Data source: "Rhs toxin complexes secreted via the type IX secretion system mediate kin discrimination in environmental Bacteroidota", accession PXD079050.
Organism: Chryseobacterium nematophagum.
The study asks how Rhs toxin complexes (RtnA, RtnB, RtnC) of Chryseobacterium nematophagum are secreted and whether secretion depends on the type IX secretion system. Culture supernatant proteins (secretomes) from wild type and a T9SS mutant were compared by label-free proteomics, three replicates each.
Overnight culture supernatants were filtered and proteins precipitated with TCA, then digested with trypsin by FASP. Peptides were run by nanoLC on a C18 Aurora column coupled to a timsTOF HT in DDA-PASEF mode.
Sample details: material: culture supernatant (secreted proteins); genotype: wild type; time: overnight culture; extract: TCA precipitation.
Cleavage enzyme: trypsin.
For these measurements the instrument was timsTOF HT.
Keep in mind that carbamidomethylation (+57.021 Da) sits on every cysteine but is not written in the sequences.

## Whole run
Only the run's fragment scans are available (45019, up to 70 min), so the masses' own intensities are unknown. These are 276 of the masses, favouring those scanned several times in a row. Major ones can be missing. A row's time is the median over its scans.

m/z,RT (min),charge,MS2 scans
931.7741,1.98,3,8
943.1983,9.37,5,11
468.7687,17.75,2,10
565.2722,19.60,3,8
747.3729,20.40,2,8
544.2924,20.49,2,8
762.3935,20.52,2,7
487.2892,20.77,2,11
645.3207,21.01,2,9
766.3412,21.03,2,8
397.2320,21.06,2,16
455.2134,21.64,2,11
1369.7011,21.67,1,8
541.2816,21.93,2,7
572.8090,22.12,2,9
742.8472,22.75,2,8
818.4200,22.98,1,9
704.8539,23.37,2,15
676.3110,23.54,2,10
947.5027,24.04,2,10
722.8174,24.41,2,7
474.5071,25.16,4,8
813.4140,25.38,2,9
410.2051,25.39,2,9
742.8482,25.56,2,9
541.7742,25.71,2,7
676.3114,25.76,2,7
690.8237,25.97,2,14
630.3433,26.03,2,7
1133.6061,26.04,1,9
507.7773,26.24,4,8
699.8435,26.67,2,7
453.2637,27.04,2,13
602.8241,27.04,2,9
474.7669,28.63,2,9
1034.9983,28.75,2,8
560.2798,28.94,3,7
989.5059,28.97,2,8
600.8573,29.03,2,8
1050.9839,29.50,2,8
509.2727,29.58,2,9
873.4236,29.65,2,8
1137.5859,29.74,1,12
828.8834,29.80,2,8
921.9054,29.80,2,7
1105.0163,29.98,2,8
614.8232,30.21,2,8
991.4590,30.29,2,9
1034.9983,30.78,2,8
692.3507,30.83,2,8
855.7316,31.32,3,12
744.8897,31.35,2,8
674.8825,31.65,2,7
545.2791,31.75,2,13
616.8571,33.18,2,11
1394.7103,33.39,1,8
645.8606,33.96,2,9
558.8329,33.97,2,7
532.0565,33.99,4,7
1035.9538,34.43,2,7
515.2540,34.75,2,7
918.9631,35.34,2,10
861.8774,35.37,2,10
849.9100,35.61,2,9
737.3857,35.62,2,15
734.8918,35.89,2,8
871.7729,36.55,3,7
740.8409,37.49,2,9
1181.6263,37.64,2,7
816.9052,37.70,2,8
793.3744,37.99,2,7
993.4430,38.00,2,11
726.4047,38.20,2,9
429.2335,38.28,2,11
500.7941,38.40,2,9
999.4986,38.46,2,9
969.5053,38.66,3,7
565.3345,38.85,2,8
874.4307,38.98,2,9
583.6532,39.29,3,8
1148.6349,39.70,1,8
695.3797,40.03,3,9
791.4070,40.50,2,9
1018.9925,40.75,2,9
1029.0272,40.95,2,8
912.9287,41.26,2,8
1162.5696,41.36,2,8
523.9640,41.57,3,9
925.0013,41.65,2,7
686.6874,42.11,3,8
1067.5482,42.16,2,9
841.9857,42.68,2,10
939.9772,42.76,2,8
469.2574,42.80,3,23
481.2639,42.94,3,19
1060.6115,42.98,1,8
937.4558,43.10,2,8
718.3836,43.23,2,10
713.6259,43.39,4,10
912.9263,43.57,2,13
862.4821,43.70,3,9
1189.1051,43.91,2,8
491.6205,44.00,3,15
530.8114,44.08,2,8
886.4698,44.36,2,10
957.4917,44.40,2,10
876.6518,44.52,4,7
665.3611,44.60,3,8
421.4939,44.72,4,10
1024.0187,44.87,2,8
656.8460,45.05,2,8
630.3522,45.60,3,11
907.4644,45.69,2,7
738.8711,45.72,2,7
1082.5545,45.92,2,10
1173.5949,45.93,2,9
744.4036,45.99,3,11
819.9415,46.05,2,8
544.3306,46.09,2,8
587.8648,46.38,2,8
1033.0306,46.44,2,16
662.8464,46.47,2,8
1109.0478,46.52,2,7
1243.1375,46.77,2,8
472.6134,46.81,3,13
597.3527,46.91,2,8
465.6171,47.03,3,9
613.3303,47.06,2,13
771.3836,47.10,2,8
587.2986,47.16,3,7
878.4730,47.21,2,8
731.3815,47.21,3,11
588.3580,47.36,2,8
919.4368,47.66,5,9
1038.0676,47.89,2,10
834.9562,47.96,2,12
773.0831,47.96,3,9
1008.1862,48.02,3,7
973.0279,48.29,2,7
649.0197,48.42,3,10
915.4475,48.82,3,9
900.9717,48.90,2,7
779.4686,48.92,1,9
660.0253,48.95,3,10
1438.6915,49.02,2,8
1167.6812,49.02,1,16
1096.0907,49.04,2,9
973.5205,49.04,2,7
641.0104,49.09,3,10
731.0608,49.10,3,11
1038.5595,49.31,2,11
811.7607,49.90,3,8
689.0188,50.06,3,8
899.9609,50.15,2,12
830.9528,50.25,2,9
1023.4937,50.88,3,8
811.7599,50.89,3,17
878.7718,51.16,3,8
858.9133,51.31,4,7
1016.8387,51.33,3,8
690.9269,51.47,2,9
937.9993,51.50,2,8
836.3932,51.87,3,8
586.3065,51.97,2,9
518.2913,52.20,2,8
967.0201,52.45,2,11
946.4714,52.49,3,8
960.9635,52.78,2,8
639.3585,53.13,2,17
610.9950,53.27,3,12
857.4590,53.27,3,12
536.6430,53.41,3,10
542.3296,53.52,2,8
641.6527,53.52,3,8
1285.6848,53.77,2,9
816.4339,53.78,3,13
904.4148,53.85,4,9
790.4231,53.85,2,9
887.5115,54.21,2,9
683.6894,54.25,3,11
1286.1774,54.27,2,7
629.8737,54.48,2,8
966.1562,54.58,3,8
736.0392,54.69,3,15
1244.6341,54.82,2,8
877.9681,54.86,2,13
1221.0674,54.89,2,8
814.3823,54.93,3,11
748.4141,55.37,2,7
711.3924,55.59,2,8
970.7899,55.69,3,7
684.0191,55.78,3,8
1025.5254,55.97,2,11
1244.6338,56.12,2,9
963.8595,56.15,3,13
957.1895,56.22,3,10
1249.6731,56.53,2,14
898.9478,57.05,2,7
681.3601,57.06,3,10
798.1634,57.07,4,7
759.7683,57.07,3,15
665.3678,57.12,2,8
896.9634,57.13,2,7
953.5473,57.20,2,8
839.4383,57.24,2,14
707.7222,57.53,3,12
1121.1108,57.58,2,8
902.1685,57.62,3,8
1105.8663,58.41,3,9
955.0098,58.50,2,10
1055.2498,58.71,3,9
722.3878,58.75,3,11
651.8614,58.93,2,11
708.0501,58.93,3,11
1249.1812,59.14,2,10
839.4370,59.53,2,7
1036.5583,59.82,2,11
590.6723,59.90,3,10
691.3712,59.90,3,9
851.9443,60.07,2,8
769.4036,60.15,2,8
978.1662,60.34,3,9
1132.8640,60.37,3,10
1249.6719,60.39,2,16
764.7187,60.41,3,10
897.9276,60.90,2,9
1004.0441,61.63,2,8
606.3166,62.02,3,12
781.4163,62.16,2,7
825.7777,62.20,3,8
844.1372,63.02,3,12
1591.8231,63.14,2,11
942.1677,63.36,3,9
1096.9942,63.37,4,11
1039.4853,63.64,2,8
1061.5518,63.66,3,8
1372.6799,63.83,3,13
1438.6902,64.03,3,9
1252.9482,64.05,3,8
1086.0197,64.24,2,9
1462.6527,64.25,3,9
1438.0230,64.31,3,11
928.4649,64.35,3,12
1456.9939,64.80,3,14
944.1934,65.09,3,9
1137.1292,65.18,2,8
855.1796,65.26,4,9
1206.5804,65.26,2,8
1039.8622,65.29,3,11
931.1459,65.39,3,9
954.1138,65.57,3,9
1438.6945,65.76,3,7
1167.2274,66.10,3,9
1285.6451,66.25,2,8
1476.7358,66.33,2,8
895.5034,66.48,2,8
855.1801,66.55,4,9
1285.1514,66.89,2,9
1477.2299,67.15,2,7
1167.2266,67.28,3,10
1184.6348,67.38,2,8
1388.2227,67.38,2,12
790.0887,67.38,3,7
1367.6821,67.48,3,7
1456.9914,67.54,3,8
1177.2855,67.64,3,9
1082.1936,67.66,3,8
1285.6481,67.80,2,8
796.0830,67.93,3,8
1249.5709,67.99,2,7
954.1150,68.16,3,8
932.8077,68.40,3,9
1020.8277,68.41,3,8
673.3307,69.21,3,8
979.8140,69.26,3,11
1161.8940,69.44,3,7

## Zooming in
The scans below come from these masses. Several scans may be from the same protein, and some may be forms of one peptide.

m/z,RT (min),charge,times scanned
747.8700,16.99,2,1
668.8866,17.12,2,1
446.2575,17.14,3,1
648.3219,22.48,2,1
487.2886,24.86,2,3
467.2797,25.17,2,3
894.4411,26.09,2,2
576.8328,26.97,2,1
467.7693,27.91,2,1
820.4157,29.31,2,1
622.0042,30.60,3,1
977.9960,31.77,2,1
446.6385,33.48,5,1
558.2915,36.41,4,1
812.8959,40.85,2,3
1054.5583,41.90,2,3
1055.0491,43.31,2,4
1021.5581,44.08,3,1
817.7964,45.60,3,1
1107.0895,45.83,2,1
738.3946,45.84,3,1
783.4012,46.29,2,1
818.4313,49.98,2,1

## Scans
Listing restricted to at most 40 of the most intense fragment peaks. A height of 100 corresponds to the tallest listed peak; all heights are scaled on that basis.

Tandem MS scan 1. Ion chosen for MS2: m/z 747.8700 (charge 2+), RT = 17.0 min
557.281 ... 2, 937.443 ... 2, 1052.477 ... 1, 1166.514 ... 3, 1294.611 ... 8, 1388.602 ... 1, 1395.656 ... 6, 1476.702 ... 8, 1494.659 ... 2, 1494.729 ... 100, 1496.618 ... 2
Peptide: VTKNDGSSETIESK
Confidence in the match: highly likely, 90%
Labelled peaks: y(9) 937.443, y(10) 1052.477, y(11) 1166.514, y(12) 1294.611, y(13) 1395.656, parent 1494.729

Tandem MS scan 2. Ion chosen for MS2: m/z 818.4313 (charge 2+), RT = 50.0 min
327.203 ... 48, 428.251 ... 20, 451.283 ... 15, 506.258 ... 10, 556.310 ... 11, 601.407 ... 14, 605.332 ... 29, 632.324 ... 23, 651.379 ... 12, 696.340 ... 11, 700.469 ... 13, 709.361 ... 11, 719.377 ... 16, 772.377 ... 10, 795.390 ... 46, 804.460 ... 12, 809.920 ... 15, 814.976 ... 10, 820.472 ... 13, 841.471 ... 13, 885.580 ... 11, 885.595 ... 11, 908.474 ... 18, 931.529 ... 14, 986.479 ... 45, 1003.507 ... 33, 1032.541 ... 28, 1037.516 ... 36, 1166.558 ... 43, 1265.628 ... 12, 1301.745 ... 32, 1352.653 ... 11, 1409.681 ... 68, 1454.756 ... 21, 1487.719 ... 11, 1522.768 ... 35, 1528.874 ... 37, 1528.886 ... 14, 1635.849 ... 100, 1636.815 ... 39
Peptide: IIGSVEELYNEIEK
Confidence in the match: almost certain, 99%
Labelled peaks: y(5) 632.324, y(12)-H2O++ 696.340, y(6) 795.390, parent-NH3++ 809.920, b(8) 841.471, y(7) 908.474, y(8) 1037.516, y(9) 1166.558, y(10) 1265.628, y(11) 1352.653, y(12) 1409.681, y(13) 1522.768, parent 1635.849

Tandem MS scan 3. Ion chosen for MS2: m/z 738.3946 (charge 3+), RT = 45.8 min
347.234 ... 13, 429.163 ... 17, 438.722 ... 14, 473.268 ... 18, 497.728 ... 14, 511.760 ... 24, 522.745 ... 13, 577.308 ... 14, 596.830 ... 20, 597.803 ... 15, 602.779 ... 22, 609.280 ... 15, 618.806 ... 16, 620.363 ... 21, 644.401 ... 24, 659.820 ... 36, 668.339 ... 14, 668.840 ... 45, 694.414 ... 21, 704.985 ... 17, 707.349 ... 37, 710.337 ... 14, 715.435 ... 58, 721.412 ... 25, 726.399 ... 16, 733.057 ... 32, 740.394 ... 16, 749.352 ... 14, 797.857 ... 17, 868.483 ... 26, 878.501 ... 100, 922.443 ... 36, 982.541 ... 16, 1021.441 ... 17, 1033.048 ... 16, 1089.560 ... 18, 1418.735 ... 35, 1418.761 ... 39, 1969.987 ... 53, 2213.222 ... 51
Peptide: VNDHLQTNVSNIYAIGDVIK
Confidence in the match: highly likely, 90%
Labelled peaks: y(11)++ 596.830, y(6) 644.401, b(12)-NH3++ 659.820, b(12)++ 668.339, b(6) 707.349, y(7) 715.435, y(8) 878.501, b(8) 922.443

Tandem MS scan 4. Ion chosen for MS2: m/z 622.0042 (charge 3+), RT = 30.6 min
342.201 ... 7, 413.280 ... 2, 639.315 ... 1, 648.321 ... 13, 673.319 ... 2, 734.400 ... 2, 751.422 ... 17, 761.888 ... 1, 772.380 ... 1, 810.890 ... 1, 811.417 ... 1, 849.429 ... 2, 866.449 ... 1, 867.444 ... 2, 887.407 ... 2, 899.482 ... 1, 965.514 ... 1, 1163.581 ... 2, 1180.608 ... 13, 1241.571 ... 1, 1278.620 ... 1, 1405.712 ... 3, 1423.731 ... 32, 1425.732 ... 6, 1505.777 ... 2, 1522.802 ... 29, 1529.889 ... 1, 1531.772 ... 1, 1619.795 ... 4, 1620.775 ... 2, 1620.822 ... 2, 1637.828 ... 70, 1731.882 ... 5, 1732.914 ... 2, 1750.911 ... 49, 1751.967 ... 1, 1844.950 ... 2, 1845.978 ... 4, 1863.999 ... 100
Peptide: ILDVKDNTVDSGIYRR
Confidence in the match: almost certain, 99%
Labelled peaks: b(3) 342.201, y(11)-H2O++ 639.315, y(11)++ 648.321, y(6)-NH3 734.400, y(6) 751.422, y(7)-NH3 849.429, y(7) 866.449, y(15)-NH3++ 867.444, b(8) 899.482, y(8) 965.514, y(10)-NH3 1163.581, y(10) 1180.608, y(11)-NH3 1278.620, y(12)-H2O 1405.712, y(12) 1423.731, y(13)-NH3 1505.777, y(13) 1522.802, y(14) 1637.828, y(15)-H2O 1732.914, y(15) 1750.911, parent 1863.999

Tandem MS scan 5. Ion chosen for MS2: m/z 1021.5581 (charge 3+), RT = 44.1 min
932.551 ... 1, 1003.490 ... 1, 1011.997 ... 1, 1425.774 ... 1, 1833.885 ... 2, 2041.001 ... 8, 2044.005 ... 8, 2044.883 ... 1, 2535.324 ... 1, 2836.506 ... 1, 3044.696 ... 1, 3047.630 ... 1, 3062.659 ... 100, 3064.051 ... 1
Peptide: ILTSINNAKNINEINISDYPKGNYILK
Confidence in the match: about even, 60%
Labelled peaks: y(8) 932.551, b(13) 1425.774, y(22) 2535.324, y(25) 2836.506, parent 3062.659

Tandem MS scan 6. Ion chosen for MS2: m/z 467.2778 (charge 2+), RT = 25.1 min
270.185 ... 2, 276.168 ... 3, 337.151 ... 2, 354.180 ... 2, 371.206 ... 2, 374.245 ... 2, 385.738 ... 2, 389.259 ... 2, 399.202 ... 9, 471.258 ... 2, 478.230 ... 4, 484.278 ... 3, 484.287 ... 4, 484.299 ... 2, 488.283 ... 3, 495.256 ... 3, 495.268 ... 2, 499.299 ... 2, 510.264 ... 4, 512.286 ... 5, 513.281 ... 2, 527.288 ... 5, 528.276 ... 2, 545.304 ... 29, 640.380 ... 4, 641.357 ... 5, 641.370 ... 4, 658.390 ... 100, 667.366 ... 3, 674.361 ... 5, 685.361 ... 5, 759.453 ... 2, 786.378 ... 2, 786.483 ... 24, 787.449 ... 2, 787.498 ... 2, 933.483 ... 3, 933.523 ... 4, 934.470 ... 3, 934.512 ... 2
Peptide: FKLGNNLK
Confidence in the match: almost certain, 99%
Labelled peaks: b(2) 276.168, y(3) 374.245, b(3) 389.259, LGNN internal 399.202, y(4)-NH3 471.258, y(4) 488.283, y(5)-NH3 528.276, y(5) 545.304, y(6)-NH3 641.357, y(6) 658.390, b(6) 674.361, a(7) 759.453, y(7) 786.483, b(7) 787.449

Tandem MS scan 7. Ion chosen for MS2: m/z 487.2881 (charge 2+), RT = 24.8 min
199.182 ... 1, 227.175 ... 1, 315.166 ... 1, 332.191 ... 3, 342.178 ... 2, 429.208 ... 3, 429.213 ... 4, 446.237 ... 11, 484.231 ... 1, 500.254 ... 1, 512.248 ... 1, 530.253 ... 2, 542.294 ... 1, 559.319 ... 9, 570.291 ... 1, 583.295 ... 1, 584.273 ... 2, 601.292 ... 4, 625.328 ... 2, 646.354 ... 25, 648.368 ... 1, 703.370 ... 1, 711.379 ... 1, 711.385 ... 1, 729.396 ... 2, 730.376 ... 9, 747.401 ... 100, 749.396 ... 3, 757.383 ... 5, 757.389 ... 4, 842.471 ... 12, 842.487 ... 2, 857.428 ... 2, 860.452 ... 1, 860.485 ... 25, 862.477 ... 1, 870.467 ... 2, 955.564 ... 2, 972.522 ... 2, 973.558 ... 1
Peptide: ILTSINNAK
Confidence in the match: almost certain, 99%
Labelled peaks: a(2) 199.182, b(2) 227.175, y(3)-NH3 315.166, y(3) 332.191, INN internal 342.178, y(4)-NH3 429.208, y(4) 446.237, y(5)-NH3 542.294, y(5) 559.319, y(6) 646.354, y(7)-H2O 729.396, y(7)-NH3 730.376, y(7) 747.401, y(8)-H2O 842.471, y(8) 860.485

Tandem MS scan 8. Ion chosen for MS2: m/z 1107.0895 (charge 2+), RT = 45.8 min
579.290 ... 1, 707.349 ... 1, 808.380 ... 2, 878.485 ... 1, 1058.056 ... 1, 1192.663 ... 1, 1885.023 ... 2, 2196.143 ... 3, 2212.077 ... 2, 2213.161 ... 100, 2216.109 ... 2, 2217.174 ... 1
Peptide: VNDHLQTNVSNIYAIGDVIK
Confidence in the match: highly likely, 90%
Labelled peaks: b(5) 579.290, b(6) 707.349, y(11) 1192.663, y(17) 1885.023, parent 2213.161

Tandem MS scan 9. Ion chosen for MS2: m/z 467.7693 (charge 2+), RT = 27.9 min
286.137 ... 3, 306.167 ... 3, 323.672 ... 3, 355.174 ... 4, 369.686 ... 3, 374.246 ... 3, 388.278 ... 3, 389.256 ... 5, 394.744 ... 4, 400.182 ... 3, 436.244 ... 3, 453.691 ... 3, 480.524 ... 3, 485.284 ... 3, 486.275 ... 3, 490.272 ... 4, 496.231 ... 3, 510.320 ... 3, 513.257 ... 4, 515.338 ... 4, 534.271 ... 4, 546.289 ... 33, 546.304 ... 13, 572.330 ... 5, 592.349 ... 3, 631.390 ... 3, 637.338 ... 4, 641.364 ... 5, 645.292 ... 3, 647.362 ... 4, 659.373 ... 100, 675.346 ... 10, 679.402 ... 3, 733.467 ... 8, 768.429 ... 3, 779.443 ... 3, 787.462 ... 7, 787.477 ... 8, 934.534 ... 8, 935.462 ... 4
Relative to scan 6, the neutral mass is about 0.98 Da heavier. Shared peaks include scan 6's b(3). Moved by the same mass: scan 6's b(6) to 675.346, y(5) to 546.289, y(6) to 659.373, y(7) to 787.462.
Peptide: FKLGN(+0.98)NLK
Confidence in the match: more likely than not, 80%
Next best: FKLGNN(+0.98)LK (less likely, 15%)
These differ only in where the modification sits.
Labelled peaks (best match): b(3) 389.256, LGN(+0.98)N internal 400.182, y(5) 546.289, y(6) 659.373, b(6) 675.346, y(7) 787.462, parent 934.534

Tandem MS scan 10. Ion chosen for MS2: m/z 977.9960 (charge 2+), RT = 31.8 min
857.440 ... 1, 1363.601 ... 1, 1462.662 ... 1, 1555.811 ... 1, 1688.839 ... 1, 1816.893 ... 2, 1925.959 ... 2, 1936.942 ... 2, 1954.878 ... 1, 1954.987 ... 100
Peptide: LGNN(+0.98)LKSESIDIHDVSGR
Confidence in the match: less likely, 30%
Next best: LGN(+0.98)NLKSESIDIHDVSGR (less likely, 25%)
These differ only in where the modification sits.
Labelled peaks (best match): b(8) 857.440, y(14) 1555.811, parent 1954.987

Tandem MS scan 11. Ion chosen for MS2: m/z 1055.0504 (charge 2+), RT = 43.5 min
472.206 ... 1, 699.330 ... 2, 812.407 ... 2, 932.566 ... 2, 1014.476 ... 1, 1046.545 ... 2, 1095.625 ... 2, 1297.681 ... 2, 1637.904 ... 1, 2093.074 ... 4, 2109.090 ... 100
Peptide: N(+0.98)INEINISDYPKGNYILK
Confidence in the match: about even, 50%
Next best: NIN(+0.98)EINISDYPKGNYILK (less likely, 35%)
These differ only in where the modification sits.
Labelled peaks (best match): b(4) 472.206, b(6) 699.330, b(7) 812.407, y(8) 932.566, b(9) 1014.476, parent-NH3++ 1046.545, y(9) 1095.625, y(11) 1297.681, y(14) 1637.904, parent 2109.090

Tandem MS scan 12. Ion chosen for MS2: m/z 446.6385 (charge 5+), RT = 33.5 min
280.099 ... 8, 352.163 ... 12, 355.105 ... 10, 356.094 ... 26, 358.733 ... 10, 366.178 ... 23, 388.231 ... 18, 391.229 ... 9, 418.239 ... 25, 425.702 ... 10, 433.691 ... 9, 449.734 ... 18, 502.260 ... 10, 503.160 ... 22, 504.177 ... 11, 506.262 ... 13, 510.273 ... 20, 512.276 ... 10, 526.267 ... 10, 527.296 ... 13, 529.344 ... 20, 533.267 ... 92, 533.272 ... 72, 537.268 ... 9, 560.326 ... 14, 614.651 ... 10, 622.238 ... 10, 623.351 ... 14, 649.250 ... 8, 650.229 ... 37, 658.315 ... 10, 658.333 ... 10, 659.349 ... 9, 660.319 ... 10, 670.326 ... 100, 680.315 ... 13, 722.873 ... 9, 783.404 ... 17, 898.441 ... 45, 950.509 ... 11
Peptide: FKLGNNLKSESIDIHDVSGR
Confidence in the match: highly likely, 90%
Labelled peaks: HDV internal 352.163, DIH internal 366.178, y(4) 418.239, y(9)++ 506.262, y(5) 533.267, b(5) 560.326, y(6) 670.326, y(7) 783.404, y(8) 898.441

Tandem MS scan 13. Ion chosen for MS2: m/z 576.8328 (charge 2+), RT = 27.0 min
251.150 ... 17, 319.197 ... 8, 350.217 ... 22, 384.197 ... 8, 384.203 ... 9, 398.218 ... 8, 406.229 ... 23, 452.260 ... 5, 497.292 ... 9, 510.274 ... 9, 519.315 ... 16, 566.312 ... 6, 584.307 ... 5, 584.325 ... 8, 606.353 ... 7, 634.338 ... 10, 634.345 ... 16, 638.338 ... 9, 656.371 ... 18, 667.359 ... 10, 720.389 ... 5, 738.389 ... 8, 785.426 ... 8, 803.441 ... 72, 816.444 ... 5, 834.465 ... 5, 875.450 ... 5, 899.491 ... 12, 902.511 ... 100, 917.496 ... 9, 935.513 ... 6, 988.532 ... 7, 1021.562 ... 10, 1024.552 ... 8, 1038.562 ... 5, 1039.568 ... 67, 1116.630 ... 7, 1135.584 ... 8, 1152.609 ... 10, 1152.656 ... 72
Peptide: LHVFHLSTAK
Confidence in the match: almost certain, 99%
Labelled peaks: b(2) 251.150, y(3) 319.197, b(3) 350.217, HVF internal 384.203, FHL internal 398.218, y(4) 406.229, b(4) 497.292, y(5) 519.315, a(5) 606.353, b(5) 634.345, y(6) 656.371, y(7)-H2O 785.426, y(7) 803.441, b(7)-H2O 816.444, b(7) 834.465, y(8) 902.511, b(8)-H2O 917.496, b(8) 935.513, b(9)-H2O 988.532, y(9)-H2O 1021.562, y(9) 1039.568, parent 1152.656

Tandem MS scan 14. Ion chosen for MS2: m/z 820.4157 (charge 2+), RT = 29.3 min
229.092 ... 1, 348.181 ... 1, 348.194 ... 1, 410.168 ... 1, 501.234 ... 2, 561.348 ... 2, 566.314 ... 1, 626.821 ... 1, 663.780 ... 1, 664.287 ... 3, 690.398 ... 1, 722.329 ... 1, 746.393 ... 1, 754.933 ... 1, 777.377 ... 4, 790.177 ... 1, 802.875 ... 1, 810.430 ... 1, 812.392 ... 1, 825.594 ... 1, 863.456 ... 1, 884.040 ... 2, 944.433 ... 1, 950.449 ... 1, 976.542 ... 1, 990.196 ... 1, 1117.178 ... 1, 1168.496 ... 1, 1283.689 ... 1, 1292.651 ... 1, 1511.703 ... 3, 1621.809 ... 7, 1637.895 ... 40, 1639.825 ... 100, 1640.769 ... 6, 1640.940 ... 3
Peptide: KNEEYISSEVLSNK
Confidence in the match: highly likely, 90%
Labelled peaks: y(3) 348.194, b(4) 501.234, b(5) 664.287, b(6) 777.377, y(8) 863.456, y(9) 976.542, b(11) 1292.651, y(13) 1511.703, parent 1639.825

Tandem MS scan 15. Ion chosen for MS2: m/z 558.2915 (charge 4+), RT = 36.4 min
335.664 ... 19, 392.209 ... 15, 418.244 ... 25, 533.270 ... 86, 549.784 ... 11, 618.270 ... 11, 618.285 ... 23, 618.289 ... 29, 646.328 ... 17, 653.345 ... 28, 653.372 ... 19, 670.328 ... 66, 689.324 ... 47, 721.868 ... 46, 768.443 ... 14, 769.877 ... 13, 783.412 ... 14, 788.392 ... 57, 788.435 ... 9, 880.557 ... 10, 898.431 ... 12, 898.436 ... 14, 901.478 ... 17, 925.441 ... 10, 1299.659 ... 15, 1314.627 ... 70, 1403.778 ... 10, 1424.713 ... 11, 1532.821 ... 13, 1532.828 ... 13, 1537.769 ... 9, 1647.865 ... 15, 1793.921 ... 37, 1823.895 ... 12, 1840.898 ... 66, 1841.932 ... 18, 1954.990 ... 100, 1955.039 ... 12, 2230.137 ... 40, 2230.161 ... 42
Relative to scan 12, the neutral mass is about 0.98 Da heavier. The peaks in common include that scan's y(4), y(5), y(6), y(7) and y(8).
Peptide: FKLGN(+0.98)NLKSESIDIHDVSGR
Confidence in the match: about even, 60%
Next best: FKLGNN(+0.98)LKSESIDIHDVSGR (less likely, 35%)
These differ only in where the modification sits.
Labelled peaks (best match): y(6)++ 335.664, y(7)++ 392.209, y(4) 418.244, y(5) 533.270, y(10)++ 549.784, y(6) 670.328, y(13)++ 721.868, y(7) 783.412, b(7) 788.435, y(8) 898.436, y(12) 1314.627, y(13)-H2O 1424.713, y(17)-H2O 1823.895, y(17) 1841.932, y(18) 1954.990, parent 2230.161

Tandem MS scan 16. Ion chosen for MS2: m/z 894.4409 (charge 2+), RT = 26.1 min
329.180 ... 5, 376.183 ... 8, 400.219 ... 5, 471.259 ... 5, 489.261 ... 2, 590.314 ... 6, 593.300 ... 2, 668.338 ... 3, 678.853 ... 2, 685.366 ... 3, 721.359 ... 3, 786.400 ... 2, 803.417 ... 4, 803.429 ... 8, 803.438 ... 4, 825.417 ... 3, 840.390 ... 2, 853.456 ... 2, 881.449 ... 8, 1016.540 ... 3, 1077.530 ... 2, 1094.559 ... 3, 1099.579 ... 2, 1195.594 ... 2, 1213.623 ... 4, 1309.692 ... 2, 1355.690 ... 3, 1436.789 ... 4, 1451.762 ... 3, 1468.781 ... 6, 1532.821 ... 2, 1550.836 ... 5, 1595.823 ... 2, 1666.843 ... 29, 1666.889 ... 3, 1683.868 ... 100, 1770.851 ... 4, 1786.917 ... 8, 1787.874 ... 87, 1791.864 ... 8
Peptide: AGTGLSSHELNQPGTYR
Confidence in the match: highly likely, 90%
Labelled peaks: b(5) 400.219, y(5) 593.300, y(6) 721.359, b(9) 840.390, y(9) 1077.530, b(12) 1195.594, parent 1787.874

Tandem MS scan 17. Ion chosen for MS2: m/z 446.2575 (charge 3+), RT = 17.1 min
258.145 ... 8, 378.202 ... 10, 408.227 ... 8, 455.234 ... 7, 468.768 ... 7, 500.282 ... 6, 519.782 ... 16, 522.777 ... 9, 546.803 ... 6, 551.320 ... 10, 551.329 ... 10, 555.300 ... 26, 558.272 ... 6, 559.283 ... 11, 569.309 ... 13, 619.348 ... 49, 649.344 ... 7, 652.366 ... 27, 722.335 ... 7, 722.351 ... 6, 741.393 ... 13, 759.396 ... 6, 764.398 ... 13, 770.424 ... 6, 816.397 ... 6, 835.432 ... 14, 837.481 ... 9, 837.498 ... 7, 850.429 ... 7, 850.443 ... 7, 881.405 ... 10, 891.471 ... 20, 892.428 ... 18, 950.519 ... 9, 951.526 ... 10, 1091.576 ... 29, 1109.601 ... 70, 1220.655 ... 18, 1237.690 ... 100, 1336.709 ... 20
Peptide: VKASNGKTYIQK
Confidence in the match: almost certain, 99%
Labelled peaks: y(2)-NH3 258.145, TYI internal 378.202, b(5) 500.282, y(9)++ 519.782, y(4) 551.320, y(10)++ 555.300, y(11)++ 619.348, y(5) 652.366, y(7) 837.481, y(8) 951.526, y(10)-H2O 1091.576, y(10) 1109.601, y(11)-NH3 1220.655, y(11) 1237.690

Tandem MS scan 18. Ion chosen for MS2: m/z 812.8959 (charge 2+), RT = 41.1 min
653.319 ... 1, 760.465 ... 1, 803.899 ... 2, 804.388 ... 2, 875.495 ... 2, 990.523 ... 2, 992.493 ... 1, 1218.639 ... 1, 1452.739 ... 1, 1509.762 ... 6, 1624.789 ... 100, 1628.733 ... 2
Peptide: no peptide assigned
Several fragments fit a peptide of similar m/z: NGSFDIDDRISLGSK/2 at m/z 812.39, with y(7) 760.465, y(8) 875.495, y(9) 990.523, y(11) 1218.639, y(13) 1452.739, y(14) 1509.762

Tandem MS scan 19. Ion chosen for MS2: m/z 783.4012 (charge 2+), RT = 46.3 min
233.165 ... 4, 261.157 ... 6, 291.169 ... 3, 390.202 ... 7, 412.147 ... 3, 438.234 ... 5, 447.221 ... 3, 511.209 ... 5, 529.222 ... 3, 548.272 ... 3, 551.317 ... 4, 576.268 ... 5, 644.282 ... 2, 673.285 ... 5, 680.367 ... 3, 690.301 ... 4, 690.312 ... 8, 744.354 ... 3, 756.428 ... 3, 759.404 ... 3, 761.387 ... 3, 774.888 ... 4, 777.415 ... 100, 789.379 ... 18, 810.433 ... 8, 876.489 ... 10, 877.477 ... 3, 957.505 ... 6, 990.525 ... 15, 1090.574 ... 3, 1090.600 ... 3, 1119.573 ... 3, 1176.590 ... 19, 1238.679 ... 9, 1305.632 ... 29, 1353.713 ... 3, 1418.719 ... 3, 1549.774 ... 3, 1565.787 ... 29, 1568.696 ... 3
Peptide: FIEGENVPELFSGK
Confidence in the match: almost certain, 99%
Labelled peaks: a(2) 233.165, b(2) 261.157, y(3) 291.169, b(3) 390.202, y(4) 438.234, b(4) 447.221, a(5) 548.272, y(5) 551.317, b(5) 576.268, b(6)-NH3 673.285, y(6) 680.367, b(6) 690.312, y(7)-H2O 759.404, a(7) 761.387, parent-NH3++ 774.888, y(7) 777.415, b(7) 789.379, y(8) 876.489, y(9) 990.525, y(10) 1119.573, y(11) 1176.590, y(12) 1305.632, y(13) 1418.719, parent 1565.787
Apparently also in the isolation window: VIDPALFPDGPVTPK/2 at m/z 783.44, with b(7) 756.428, y(8) 810.433, y(9) 957.505, y(12) 1238.679, y(13) 1353.713

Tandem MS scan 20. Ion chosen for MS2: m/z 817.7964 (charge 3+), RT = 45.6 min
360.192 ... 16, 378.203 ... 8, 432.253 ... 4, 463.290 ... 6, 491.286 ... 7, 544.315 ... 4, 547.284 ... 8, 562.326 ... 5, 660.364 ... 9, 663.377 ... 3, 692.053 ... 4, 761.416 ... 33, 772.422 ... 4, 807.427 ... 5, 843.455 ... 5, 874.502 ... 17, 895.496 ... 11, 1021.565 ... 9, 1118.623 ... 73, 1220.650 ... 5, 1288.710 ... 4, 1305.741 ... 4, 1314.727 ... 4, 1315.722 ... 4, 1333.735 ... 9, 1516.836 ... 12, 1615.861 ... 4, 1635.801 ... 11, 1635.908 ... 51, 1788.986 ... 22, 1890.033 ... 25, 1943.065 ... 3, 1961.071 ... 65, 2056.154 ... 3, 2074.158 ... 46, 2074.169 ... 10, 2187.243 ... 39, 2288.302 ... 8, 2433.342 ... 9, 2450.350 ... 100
Peptide: YTIIATGSKPSTLPFITLDKER
Confidence in the match: almost certain, 99%
Labelled peaks: b(3)-H2O 360.192, b(3) 378.203, y(3) 432.253, a(4) 463.290, b(4) 491.286, b(5)-H2O 544.315, y(4) 547.284, b(5) 562.326, y(5) 660.364, b(6) 663.377, y(19)+++ 692.053, y(6) 761.416, b(8) 807.427, y(7) 874.502, y(8) 1021.565, y(9) 1118.623, b(12) 1220.650, a(13) 1305.741, y(11)-H2O 1314.727, b(13)-H2O 1315.722, b(13) 1333.735, y(13) 1516.836, y(16) 1788.986, y(17) 1890.033, y(18)-H2O 1943.065, y(18) 1961.071, y(19)-H2O 2056.154, y(19) 2074.158, y(20) 2187.243, y(21) 2288.302

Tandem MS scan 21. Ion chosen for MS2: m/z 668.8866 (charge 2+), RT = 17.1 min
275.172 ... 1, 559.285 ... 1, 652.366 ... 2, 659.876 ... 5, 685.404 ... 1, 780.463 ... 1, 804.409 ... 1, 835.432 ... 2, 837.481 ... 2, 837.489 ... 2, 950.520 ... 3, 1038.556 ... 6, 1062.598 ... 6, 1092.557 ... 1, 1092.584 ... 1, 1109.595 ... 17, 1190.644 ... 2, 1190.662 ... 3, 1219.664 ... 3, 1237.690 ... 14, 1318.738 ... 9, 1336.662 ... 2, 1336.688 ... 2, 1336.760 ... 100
Same neutral mass as scan 17, in a different charge state and at about the same time. Shared peaks include scan 17's y(5), y(7), y(10) and y(11).
Peptide: VKASNGKTYIQK
Confidence in the match: almost certain, 99%
Labelled peaks: y(2) 275.172, y(5) 652.366, parent-H2O++ 659.876, b(7) 685.404, y(6) 780.463, y(7) 837.481, y(9) 1038.556, b(10) 1062.598, y(10)-NH3 1092.557, y(10) 1109.595, b(11) 1190.644, y(11)-H2O 1219.664, y(11) 1237.690, parent 1336.760

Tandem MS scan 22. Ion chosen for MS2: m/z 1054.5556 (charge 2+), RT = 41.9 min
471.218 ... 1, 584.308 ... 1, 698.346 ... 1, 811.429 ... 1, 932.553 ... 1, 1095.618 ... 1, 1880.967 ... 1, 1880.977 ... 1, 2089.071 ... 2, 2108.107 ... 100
Peptide: NINEINISDYPKGNYILK
Confidence in the match: highly likely, 90%
Labelled peaks: b(4) 471.218, b(5) 584.308, b(6) 698.346, b(7) 811.429, y(8) 932.553, y(9) 1095.618, y(16) 1880.977, parent 2108.107

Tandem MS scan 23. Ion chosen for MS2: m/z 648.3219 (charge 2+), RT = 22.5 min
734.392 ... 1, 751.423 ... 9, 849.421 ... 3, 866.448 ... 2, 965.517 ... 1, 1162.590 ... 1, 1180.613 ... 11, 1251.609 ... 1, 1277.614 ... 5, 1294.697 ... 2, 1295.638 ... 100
Compared with scan 4, the neutral mass is about 568.36 Da lighter. The peaks in common include that scan's y(6), y(7), y(8) and y(10).
Peptide: DNTVDSGIYRR
Confidence in the match: highly likely, 90%
Labelled peaks: y(6)-NH3 734.392, y(6) 751.423, y(7)-NH3 849.421, y(7) 866.448, y(8) 965.517, y(10)-H2O 1162.590, y(10) 1180.613, parent 1295.638

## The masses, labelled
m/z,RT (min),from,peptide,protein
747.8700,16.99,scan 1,VTKNDGSSETIESK,lpdA
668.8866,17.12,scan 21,VKASNGKTYIQK,T9SS C-terminal target domain-containing protein (A0A3M7L9F9)
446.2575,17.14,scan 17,VKASNGKTYIQK,T9SS C-terminal target domain-containing protein (A0A3M7L9F9)
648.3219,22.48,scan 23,DNTVDSGIYRR,T9SS C-terminal target domain-containing protein (A0A3M7L9F9)
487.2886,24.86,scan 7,ILTSINNAK,T9SS C-terminal target domain-containing protein (A0A3M7L9F9)
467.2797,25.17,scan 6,FKLGNNLK,T9SS C-terminal target domain-containing protein (A0A3M7L9F9)
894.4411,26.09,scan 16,AGTGLSSHELNQPGTYR,ileS
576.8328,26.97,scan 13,LHVFHLSTAK,Dihydroorotase (A0A3M7LFV7)
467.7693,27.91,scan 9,FKLGN(+0.98)NLK (site uncertain),T9SS C-terminal target domain-containing protein (A0A3M7L9F9)
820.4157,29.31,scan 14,KNEEYISSEVLSNK,ileS
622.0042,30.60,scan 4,ILDVKDNTVDSGIYRR,T9SS C-terminal target domain-containing protein (A0A3M7L9F9)
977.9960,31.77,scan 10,LGNN(+0.98)LKSESIDIHDVSGR (only a guess),"T9SS C-terminal target domain-containing protein (A0A3M7L9F9), if the peptide is right"
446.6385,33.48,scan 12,FKLGNNLKSESIDIHDVSGR,T9SS C-terminal target domain-containing protein (A0A3M7L9F9)
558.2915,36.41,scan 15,FKLGN(+0.98)NLKSESIDIHDVSGR (site uncertain),T9SS C-terminal target domain-containing protein (A0A3M7L9F9)
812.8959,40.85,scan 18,unknown,-
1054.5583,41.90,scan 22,NINEINISDYPKGNYILK,T9SS C-terminal target domain-containing protein (A0A3M7L9F9)
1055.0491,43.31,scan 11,N(+0.98)INEINISDYPKGNYILK (site uncertain),T9SS C-terminal target domain-containing protein (A0A3M7L9F9)
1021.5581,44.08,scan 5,ILTSINNAKNINEINISDYPKGNYILK (uncertain),"T9SS C-terminal target domain-containing protein (A0A3M7L9F9), if the peptide is right"
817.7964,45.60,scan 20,YTIIATGSKPSTLPFITLDKER,lpdA
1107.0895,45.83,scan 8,VNDHLQTNVSNIYAIGDVIK,lpdA
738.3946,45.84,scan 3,VNDHLQTNVSNIYAIGDVIK,lpdA
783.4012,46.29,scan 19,FIEGENVPELFSGK,ileS
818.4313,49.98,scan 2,IIGSVEELYNEIEK,ileS

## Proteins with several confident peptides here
- Scans 1, 3, 8 and 20: 3 peptides of Dihydrolipoyl dehydrogenase (lpdA, A0A3M7TIV1). These scans cover residues 125-160 and 297-316 of its 467 residues.
- Scans 2, 14, 16 and 19: 4 peptides of Isoleucine--tRNA ligase (ileS, A0A3M7LEV7). These scans cover residues 186-202, 398-411, 535-548 and 1089-1102 of its 1129 residues.
- Scans 4, 6, 7, 9, 11, 12, 15, 17, 21, 22 and 23: 7 peptides of T9SS C-terminal target domain-containing protein (D1632_14900, A0A3M7L9F9). These scans cover residues 113-128 and 263-321 of its 325 residues. Scans 5 and 10 may belong here too.